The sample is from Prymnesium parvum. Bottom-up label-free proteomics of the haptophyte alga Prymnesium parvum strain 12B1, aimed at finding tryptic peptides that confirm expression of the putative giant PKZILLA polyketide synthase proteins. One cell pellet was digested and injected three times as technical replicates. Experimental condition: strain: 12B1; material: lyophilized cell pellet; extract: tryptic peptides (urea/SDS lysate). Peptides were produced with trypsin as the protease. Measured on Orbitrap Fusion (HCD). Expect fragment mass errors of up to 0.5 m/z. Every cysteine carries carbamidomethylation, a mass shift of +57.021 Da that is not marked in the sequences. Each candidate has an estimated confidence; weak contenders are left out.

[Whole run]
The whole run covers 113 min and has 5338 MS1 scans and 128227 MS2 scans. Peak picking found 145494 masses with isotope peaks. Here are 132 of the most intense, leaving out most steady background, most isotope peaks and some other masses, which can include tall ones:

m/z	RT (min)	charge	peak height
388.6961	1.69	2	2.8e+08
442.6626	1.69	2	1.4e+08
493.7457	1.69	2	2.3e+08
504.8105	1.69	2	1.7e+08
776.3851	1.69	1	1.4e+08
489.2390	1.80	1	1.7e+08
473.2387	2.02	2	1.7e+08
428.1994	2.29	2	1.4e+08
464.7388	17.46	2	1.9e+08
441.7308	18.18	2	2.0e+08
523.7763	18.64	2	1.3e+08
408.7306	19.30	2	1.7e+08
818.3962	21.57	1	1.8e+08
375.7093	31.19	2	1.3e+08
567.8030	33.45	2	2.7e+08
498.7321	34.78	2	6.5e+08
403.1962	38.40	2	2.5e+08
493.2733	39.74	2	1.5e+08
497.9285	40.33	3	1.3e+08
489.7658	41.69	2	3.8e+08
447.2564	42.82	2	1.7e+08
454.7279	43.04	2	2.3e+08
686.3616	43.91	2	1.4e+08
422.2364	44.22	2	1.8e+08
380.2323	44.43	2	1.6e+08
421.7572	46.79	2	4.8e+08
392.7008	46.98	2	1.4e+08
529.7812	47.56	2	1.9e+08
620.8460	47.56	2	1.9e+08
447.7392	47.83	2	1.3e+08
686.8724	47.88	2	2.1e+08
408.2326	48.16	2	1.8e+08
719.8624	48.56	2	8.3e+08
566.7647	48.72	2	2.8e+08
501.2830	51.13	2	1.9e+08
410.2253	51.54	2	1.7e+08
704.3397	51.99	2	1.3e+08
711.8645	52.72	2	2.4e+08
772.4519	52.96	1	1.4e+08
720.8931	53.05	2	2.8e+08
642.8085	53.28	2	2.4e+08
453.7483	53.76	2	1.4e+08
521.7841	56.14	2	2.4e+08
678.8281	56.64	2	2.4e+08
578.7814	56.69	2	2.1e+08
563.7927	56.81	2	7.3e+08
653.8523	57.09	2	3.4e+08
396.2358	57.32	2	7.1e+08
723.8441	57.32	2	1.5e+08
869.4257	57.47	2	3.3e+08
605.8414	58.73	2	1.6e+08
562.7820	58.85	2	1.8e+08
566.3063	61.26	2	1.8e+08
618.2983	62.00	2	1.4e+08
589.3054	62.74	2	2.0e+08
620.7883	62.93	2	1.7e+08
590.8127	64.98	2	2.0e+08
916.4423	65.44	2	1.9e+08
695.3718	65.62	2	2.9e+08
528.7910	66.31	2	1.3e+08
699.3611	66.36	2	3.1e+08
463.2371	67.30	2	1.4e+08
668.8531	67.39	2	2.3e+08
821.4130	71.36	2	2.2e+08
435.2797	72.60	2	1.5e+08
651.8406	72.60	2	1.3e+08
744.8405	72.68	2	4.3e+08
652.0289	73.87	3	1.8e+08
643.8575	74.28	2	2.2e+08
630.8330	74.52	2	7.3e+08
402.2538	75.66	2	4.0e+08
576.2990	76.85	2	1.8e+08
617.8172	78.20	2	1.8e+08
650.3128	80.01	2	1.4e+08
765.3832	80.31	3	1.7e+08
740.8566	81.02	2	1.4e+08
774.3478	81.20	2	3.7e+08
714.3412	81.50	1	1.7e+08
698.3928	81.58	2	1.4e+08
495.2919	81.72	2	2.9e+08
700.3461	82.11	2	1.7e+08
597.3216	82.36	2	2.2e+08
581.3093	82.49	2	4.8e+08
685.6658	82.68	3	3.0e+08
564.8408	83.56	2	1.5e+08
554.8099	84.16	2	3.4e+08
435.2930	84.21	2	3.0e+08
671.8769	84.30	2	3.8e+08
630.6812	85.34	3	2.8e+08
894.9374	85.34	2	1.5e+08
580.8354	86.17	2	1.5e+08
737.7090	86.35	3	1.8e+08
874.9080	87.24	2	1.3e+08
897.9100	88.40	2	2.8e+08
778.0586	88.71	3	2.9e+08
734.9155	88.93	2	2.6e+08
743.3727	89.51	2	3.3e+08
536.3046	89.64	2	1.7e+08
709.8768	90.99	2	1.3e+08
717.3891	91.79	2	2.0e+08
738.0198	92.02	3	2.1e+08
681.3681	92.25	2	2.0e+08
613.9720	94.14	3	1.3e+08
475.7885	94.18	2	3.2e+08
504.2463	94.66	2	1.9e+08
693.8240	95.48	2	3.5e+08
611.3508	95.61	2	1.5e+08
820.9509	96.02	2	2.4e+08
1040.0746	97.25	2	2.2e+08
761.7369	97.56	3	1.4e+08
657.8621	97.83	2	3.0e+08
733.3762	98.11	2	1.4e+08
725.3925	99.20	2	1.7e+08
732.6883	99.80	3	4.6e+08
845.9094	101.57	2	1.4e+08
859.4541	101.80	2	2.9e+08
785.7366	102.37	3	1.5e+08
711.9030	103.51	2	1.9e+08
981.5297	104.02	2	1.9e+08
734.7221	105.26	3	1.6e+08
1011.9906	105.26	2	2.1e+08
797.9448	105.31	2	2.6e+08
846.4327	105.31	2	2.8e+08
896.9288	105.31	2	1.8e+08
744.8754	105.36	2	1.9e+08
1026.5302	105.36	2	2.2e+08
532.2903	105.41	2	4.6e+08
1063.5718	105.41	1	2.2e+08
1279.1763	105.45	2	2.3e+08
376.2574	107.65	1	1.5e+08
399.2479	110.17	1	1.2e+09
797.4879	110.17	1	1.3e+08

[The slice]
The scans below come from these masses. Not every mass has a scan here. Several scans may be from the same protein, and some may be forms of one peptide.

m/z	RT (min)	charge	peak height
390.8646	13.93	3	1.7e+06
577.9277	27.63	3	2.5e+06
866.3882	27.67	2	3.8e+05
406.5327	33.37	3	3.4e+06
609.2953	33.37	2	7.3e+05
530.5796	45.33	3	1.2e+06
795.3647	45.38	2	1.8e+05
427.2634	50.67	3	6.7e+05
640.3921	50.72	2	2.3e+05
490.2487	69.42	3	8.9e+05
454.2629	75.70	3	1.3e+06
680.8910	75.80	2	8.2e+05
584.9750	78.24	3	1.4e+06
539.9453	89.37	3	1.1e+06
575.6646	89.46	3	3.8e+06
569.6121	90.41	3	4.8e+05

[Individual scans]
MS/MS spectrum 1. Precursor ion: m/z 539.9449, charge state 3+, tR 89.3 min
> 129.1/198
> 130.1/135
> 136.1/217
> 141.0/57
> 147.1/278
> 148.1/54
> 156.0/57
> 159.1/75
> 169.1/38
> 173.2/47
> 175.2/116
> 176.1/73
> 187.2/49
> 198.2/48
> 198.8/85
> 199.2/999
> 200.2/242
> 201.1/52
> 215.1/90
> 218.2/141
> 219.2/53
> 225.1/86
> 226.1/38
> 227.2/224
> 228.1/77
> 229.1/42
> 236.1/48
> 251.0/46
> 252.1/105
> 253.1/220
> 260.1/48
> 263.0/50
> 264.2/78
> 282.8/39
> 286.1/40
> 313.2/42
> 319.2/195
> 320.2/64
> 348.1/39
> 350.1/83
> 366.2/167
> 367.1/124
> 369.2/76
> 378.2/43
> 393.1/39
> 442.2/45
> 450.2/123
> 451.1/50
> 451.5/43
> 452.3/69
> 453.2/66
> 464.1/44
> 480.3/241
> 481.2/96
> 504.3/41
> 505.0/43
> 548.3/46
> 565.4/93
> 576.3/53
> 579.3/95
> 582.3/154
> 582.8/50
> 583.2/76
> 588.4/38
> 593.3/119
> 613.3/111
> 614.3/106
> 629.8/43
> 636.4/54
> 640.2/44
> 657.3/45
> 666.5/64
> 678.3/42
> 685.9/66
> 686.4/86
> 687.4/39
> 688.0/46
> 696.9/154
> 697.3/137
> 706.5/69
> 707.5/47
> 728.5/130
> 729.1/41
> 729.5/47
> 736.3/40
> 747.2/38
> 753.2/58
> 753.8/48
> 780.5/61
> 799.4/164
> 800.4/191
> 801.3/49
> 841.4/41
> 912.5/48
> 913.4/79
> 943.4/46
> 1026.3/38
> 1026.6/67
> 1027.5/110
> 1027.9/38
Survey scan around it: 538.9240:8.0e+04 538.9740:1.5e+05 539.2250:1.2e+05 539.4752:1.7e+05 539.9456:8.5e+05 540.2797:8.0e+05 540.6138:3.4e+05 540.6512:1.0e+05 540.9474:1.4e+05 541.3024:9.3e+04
Annotation: y1-H2O 129.1, imm(Y) 136.1, y1 147.1, a2 199.2, y2 218.2, b2 227.2, y3 319.2, y4 450.2, y4 13C 451.1, y10++ 582.3, y5 613.3, y7 799.4, y8 912.5
Plausible peptides:
1. LILDHNIADYMTAK - 99%

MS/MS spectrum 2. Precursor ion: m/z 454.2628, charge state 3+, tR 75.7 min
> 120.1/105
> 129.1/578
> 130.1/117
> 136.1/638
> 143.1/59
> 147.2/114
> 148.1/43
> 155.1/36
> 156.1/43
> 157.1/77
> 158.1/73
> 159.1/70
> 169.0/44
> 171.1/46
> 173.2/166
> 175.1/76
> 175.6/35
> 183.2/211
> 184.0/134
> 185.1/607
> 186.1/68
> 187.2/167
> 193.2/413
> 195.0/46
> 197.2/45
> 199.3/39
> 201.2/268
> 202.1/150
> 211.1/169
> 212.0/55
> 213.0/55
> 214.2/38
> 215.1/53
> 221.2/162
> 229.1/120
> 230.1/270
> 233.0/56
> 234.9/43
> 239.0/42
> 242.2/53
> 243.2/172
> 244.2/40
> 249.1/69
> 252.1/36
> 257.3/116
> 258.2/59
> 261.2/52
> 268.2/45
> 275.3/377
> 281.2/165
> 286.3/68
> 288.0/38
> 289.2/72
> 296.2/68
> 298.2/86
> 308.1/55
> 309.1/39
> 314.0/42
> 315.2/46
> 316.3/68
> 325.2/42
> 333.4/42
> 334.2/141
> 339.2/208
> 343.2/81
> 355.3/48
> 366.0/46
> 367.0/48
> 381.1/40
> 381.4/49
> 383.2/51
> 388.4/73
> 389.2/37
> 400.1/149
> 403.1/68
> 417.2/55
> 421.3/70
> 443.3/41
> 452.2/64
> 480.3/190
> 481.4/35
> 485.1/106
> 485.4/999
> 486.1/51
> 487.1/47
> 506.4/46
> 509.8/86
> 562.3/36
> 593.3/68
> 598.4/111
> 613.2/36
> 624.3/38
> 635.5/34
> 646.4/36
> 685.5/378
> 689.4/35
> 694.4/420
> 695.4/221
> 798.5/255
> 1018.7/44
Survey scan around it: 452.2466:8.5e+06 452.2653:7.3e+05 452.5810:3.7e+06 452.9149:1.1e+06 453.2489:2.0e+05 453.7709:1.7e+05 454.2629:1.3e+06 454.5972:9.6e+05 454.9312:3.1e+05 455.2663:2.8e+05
Annotation: y1-H2O 129.1, imm(Y) 136.1, y1 147.2, b2 230.1, y4++ 243.2, y2-H2O 257.3, y2 275.3, a3 315.2, b3-H2O 325.2, b3 or y6++ 343.2, b4-NH3 383.2, y3 388.4, b4 or y7++ 400.1, y4 485.4, y9++ 509.8, y5 598.4, y6 685.5, y7 798.5, y9 1018.7
Plausible peptides:
1. NDIGYLSIPIKK - 99%

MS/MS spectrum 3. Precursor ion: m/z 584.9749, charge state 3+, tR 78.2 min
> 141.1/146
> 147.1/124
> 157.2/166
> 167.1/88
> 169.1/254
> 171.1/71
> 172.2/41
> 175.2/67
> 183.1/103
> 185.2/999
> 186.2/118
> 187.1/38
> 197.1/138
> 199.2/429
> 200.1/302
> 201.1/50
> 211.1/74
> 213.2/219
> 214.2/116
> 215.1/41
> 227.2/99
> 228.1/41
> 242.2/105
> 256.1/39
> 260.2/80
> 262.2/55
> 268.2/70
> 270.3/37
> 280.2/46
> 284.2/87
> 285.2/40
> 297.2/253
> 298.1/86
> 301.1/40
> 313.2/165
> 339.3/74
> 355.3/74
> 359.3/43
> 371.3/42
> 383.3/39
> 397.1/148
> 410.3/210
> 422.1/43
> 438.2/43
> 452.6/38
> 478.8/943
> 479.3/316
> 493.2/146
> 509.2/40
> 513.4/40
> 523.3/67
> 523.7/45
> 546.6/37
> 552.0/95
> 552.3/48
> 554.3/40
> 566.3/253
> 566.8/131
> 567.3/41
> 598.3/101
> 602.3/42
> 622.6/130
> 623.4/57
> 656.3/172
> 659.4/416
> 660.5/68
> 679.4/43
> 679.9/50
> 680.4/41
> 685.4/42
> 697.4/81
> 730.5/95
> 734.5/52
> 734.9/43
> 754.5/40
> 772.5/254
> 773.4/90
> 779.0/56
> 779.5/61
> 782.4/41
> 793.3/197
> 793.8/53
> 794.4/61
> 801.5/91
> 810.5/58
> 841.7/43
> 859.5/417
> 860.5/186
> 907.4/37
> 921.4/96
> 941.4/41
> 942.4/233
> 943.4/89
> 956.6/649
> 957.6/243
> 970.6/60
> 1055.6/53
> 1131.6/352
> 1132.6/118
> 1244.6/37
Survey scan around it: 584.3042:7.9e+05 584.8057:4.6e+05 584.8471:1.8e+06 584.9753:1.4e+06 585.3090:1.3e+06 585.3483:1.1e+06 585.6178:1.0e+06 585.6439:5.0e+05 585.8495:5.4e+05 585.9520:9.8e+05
Annotation: y1-H2O 157.2, a2 169.1, y1 175.2, b2 197.1, y2 262.2, b3 268.2, y6++ 397.1, y3 422.1, y4 493.2, y9++ 566.3, y5 656.3, y11++ 679.4, y13++ 779.0, y6 793.3, y7 921.4, y9 1131.6, y9 13C 1132.6, y10 1244.6
Plausible peptides:
1. VPAQLLPLQHYACSR - 99%

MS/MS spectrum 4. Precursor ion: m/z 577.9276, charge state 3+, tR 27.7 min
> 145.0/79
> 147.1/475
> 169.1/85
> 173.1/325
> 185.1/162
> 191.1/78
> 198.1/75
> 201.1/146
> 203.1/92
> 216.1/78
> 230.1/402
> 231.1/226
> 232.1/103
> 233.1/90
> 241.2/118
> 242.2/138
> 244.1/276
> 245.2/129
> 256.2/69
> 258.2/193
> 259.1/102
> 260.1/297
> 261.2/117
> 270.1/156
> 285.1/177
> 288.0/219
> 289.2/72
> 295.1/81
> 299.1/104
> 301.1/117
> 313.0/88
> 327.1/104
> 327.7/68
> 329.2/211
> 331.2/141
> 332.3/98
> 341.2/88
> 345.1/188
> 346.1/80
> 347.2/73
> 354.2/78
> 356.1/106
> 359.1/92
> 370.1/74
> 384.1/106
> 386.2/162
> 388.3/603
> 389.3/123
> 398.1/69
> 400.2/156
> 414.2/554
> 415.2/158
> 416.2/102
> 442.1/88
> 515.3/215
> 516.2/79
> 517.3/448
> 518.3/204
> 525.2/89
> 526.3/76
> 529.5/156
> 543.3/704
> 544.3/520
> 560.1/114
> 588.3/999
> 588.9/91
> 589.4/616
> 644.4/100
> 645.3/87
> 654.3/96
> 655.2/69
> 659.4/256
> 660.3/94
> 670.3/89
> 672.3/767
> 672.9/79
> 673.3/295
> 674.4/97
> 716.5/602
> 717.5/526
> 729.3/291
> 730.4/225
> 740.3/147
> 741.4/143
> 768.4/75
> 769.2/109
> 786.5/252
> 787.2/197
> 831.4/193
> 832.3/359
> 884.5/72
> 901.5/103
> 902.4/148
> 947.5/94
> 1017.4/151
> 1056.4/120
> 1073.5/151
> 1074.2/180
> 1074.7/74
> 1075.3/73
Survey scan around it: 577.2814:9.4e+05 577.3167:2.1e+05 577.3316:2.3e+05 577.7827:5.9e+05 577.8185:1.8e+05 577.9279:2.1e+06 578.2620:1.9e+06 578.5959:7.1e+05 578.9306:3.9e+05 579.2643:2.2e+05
Annotation: y1 147.1, y2 260.1, b3 285.1, y3 331.2, a4 386.2, y4 388.3, y4 13C 389.3, b4 414.2, b4 13C 415.2, a5 515.3, y5 517.3, y5 13C 518.3, b5 543.3, y6 588.3, b6-H2O 654.3, y7 659.4, y7 13C 660.3, b6 672.3, b14++ 672.9, y8 716.5, b7 729.3, b8-H2O 768.4, y9 831.4, b11 1073.5
Plausible peptides:
1. RGAEEEGGDDGAAEGAIK - 99%

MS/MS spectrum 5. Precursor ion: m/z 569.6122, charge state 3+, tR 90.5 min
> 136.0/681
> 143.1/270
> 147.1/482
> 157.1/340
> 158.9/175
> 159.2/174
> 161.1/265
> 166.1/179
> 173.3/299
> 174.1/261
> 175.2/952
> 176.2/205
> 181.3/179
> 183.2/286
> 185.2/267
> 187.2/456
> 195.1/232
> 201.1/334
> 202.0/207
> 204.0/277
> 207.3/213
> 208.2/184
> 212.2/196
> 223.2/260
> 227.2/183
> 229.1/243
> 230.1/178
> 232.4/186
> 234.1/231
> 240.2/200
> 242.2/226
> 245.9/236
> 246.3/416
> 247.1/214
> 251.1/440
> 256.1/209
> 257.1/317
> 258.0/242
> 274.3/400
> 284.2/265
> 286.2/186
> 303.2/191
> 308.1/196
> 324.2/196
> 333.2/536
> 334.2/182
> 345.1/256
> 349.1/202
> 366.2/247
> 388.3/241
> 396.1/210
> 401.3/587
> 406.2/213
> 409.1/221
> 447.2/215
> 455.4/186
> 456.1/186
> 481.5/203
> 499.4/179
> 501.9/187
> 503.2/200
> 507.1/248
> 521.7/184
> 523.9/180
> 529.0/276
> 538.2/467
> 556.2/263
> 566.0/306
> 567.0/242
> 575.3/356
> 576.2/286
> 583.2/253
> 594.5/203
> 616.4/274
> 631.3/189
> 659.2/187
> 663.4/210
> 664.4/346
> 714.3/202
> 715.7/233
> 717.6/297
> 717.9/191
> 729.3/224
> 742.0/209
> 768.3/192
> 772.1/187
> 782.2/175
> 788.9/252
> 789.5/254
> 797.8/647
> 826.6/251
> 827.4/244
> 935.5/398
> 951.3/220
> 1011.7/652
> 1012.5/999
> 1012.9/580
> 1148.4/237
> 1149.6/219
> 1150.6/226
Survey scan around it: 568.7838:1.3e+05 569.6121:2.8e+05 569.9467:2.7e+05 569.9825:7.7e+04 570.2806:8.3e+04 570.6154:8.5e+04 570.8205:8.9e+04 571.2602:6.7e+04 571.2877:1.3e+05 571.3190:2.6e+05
Annotation: imm(Y) 136.0, y1 175.2, a2 246.3, b2 274.3, a3 303.2, y3 401.3, y9++ 575.3, y5 663.4, y12++ 717.6, y13++ 797.8, y6 826.6, y8 1011.7
Plausible peptides:
1. ICGDLHGQYFDLLR - 99%

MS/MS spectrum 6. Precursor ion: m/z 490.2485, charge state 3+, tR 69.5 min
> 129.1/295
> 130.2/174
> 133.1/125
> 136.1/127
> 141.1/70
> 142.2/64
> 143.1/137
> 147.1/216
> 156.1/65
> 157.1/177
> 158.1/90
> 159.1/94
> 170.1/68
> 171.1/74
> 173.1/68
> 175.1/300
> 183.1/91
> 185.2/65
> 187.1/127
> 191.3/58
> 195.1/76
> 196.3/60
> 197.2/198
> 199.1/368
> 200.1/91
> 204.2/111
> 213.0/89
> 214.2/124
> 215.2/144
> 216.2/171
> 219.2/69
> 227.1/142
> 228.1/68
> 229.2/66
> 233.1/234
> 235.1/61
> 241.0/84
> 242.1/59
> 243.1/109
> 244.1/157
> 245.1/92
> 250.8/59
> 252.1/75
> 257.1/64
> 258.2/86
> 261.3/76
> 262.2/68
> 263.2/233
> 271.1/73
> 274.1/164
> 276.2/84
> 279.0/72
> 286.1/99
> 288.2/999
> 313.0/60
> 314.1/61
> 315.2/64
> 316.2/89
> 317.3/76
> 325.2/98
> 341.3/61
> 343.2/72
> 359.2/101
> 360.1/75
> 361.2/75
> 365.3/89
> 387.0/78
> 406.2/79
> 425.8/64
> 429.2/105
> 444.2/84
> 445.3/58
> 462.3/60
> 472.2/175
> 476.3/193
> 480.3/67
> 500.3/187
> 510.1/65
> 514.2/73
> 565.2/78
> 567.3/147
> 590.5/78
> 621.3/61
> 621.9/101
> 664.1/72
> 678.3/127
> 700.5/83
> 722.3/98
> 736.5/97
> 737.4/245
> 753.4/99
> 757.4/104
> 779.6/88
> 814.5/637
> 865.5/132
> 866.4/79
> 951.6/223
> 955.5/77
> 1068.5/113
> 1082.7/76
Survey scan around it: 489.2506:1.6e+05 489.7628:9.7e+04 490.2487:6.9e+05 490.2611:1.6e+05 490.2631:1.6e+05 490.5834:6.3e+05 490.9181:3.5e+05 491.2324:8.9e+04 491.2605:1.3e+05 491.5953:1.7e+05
Annotation: y1-H2O 157.1, y1 175.1, a2 199.1, b2 227.1, y2-NH3 271.1, y2 288.2, a3 359.2, y9++ or b9-H2O++ 476.3, y4 500.3, y11++ 621.9, y12++ 678.3, y6 700.5, y7 757.4, y8 814.5, y9 951.6, y10 1082.7
Plausible peptides:
1. ILCMHGGLSPDLR - 99%

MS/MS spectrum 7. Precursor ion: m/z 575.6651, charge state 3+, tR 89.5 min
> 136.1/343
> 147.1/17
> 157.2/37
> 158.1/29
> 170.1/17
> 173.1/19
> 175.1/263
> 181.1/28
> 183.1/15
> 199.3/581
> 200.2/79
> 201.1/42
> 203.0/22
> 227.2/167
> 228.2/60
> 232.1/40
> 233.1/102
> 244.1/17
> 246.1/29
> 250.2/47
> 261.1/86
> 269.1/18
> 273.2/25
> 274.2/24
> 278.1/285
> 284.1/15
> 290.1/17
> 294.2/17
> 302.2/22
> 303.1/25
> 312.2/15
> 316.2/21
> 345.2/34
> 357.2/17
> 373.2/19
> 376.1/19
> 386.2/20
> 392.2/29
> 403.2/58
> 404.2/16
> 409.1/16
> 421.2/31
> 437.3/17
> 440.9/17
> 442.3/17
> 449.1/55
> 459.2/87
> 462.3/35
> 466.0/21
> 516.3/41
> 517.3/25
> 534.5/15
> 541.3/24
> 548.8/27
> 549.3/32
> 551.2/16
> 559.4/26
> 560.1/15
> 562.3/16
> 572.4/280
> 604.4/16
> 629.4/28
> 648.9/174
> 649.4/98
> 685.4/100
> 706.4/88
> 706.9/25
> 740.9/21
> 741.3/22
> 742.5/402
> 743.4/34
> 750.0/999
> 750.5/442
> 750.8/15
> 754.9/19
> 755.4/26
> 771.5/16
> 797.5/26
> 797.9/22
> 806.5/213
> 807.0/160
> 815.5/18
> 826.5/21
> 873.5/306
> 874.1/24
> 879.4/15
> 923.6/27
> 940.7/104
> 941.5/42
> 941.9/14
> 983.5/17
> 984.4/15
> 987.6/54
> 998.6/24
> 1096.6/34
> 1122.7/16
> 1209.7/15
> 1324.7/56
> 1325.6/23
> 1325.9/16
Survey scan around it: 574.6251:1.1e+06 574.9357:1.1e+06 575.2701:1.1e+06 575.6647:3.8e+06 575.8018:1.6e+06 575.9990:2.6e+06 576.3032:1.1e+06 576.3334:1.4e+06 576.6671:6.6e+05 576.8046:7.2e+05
Annotation: y1-H2O 157.2, y1 175.1, a2 199.3, b2 227.2, y2-NH3 273.2, y3 403.2, y3 13C 404.2, y4 516.3, y11++ 648.9, y12++ 706.4, y13-H2O++ 740.9, y6 742.5, y6 13C 743.4, y13++ 750.0, y14-H2O++ 797.5, y14++ 806.5, y7-NH3 826.5, y8-NH3 923.6, y8 940.7, y8 13C 941.5, b9 983.5, b11 1209.7
Plausible peptides:
1. ILSDAERPTLLILDR - 99%

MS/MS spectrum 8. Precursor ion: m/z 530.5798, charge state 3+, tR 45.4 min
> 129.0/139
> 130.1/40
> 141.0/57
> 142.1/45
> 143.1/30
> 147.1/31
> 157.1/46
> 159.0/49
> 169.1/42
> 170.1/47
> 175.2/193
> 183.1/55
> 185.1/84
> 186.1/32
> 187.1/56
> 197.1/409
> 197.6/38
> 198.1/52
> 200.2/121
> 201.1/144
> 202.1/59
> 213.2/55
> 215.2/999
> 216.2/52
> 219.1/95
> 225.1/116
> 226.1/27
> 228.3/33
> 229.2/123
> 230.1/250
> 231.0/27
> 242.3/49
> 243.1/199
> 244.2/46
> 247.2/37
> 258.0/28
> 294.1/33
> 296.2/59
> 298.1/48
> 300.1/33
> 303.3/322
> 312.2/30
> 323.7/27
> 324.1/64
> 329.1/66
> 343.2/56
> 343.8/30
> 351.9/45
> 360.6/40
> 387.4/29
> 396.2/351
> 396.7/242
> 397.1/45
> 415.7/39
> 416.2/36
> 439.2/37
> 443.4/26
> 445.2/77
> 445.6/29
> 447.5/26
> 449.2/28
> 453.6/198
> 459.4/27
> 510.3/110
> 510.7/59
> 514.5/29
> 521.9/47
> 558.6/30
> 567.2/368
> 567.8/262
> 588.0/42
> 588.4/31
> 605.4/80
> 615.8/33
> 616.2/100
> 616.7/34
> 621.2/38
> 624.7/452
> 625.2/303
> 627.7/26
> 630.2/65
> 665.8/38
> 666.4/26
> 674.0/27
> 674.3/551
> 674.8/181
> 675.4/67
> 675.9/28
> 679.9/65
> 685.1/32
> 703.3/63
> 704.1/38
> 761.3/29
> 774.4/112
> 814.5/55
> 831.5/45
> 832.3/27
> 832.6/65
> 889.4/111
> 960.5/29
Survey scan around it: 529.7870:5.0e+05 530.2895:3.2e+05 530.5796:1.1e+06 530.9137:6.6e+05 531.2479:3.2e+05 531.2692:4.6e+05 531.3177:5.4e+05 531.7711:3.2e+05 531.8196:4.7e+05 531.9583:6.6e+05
Annotation: y1 175.2, a2 215.2, b2-H2O 225.1, b4++ 229.2, b2 243.1, y4++ or y7+++ 303.3, y6++ 396.2, y7++ 453.6, y8++ 510.3, y9++ 567.2, y4 605.4, y10-NH3++ or y10-H2O++ 616.2, y10++ 624.7, y11++ 674.3, y6-NH3 774.4, y7-NH3 889.4
Plausible peptides:
1. ELVDNIDADCNRR - 99%

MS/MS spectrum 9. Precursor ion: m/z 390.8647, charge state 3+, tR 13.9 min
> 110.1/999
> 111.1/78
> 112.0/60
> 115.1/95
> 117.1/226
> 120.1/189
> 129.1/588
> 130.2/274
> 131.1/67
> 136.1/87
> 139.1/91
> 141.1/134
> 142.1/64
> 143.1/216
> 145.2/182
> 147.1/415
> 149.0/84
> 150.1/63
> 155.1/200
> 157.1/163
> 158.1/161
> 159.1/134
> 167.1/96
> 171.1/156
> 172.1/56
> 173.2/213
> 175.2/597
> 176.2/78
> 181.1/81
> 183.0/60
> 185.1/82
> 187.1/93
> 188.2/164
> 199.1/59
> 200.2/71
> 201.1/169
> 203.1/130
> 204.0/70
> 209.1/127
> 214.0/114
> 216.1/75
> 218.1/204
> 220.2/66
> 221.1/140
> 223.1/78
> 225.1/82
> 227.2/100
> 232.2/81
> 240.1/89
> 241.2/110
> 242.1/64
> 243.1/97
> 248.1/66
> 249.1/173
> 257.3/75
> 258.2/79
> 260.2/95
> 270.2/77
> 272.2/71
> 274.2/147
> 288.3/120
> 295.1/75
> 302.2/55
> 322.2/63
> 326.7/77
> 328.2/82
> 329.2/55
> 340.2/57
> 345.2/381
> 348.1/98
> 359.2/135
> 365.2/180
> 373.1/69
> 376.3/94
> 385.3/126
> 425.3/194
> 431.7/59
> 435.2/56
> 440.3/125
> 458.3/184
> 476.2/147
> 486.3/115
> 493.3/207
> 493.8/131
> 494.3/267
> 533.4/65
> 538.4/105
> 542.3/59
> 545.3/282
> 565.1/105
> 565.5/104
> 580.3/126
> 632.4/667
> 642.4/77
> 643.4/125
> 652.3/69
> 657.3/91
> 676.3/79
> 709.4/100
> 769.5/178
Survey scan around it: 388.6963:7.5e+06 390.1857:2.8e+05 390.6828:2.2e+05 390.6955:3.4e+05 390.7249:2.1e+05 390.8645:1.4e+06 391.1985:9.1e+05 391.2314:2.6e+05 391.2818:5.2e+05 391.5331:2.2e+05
Annotation: imm(H) 110.1, b2 145.2, y1-H2O 157.1, y1 175.2, b5++ 270.2, y2 or b3 274.2, y3-NH3 328.2, y3 345.2, y4 458.3, y10++ 542.3, y5 545.3, y6 632.4, y7 769.5
Plausible peptides:
1. SGEQHSSLAVR - 99%

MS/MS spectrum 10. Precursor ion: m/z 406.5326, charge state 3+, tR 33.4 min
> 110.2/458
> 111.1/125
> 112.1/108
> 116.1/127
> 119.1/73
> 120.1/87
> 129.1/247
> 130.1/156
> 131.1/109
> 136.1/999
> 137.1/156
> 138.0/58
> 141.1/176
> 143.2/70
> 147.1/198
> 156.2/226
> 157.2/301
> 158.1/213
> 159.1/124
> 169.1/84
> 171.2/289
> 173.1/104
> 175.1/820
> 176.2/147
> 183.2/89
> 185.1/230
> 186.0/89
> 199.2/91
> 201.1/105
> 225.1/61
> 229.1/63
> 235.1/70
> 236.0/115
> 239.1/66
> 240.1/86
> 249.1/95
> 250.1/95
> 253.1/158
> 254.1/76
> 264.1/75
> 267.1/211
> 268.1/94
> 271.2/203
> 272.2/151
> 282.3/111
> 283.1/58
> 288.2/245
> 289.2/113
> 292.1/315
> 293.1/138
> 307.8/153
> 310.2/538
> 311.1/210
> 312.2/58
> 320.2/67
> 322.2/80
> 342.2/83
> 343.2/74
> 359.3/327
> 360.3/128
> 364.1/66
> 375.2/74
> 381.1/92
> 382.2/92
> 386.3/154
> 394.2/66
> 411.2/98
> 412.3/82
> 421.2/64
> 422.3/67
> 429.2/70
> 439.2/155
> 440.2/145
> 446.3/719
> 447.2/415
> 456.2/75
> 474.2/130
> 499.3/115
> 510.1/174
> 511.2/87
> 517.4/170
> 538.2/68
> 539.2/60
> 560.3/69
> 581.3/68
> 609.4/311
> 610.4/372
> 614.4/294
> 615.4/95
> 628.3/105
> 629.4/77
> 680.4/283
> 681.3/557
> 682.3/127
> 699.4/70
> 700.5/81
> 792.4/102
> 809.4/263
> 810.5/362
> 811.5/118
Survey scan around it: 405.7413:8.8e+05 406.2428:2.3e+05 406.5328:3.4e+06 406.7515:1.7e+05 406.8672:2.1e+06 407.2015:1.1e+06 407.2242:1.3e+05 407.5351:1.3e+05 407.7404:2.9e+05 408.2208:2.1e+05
Annotation: imm(H) 110.2, a2 129.1, imm(Y) 136.1, b2 157.2, y1 175.1, y2-NH3 271.2, y2 288.2, y3 359.3, b8-H2O++ 421.2, y4 446.3, b5 538.2, y5 609.4, y6 680.4, y7 809.4
Plausible peptides:
1. VGDHEAYSALR - 99%

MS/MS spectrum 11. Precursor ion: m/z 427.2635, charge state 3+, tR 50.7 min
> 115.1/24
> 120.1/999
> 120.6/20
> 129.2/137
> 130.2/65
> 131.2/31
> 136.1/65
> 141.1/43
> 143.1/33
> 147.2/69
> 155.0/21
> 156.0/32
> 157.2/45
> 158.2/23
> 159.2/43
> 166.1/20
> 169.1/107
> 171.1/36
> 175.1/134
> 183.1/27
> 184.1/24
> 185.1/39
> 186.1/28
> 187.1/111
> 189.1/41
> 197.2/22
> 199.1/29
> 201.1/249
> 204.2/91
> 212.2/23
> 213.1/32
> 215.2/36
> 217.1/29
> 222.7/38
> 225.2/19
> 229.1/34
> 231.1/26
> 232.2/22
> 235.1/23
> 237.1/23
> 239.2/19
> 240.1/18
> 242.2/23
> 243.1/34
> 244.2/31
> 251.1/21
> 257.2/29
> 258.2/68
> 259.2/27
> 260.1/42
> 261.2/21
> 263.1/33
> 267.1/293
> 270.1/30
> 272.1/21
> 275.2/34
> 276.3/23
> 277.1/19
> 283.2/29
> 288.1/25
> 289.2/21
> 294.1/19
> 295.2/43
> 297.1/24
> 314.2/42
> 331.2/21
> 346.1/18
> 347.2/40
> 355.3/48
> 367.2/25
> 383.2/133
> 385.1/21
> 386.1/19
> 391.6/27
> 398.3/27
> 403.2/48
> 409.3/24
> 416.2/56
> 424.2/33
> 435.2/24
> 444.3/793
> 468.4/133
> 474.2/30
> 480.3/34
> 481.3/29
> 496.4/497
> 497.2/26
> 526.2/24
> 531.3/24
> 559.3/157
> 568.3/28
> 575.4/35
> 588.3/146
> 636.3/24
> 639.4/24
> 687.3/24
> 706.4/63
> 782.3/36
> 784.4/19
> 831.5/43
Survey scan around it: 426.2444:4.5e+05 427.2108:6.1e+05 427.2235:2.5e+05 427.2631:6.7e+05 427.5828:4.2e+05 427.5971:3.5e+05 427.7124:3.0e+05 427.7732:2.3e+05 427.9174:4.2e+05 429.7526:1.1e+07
Annotation: a1 or y1-H2O 129.2, y1 147.2, b2 270.1, y2 275.2, y3 346.1, a3 355.3, b3 383.2, y4 403.2, y5 474.2, b4 496.4, y6 531.3, b5-H2O 575.4, y7 588.3, y8 687.3, y9 784.4
Plausible peptides:
1. RLLIPVGGAGAQK - 99%

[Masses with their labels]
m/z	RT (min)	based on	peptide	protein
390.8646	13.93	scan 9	SGEQHSSLAVR	Calmodulin (A0AB34IZV6)
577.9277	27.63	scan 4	RGAEEEGGDDGAAEGAIK	Nucleosome assembly protein (A0AB34IVX3)
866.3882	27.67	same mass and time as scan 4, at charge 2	RGAEEEGGDDGAAEGAIK	Nucleosome assembly protein (A0AB34IVX3)
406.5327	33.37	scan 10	VGDHEAYSALR	Uncharacterized protein (A0AB34JZM0)
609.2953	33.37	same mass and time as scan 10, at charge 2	VGDHEAYSALR	Uncharacterized protein (A0AB34JZM0)
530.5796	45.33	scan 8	ELVDNIDADCNRR	Uncharacterized protein (A0AB34JZM0)
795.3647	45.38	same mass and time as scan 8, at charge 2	ELVDNIDADCNRR	Uncharacterized protein (A0AB34JZM0)
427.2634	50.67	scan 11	RLLIPVGGAGAQK	Uncharacterized protein (A0AB34JZM0)
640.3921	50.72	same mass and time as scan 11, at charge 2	RLLIPVGGAGAQK	Uncharacterized protein (A0AB34JZM0)
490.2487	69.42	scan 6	ILCMHGGLSPDLR	Serine/threonine-protein phosphatase (A0AB34IUE2)
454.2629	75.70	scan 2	NDIGYLSIPIKK	PSI domain-containing protein (A0AB34JA34)
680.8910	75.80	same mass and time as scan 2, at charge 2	NDIGYLSIPIKK	PSI domain-containing protein (A0AB34JA34)
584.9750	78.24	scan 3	VPAQLLPLQHYACSR	enoyl-[acyl-carrier-protein] reductase (A0AB34JLX0)
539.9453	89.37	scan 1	LILDHNIADYMTAK	MPN domain-containing protein (A0AB34IJZ9)
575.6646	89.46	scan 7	ILSDAERPTLLILDR	Sec1-like protein (A0AB34K790)
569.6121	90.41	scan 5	ICGDLHGQYFDLLR	Serine/threonine-protein phosphatase (A0AB34IUE2)

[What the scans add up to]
- Scans 5 and 6: 2 peptides of Serine/threonine-protein phosphatase (AB1Y20_008821, A0AB34IUE2). These scans cover residues 114-127 and 222-234 of its 368 residues.
- Scans 8, 10 and 11: 3 peptides of Uncharacterized protein (AB1Y20_009044, A0AB34JZM0). These scans cover residues 326-338, 349-361 and 478-488 of its 552 residues.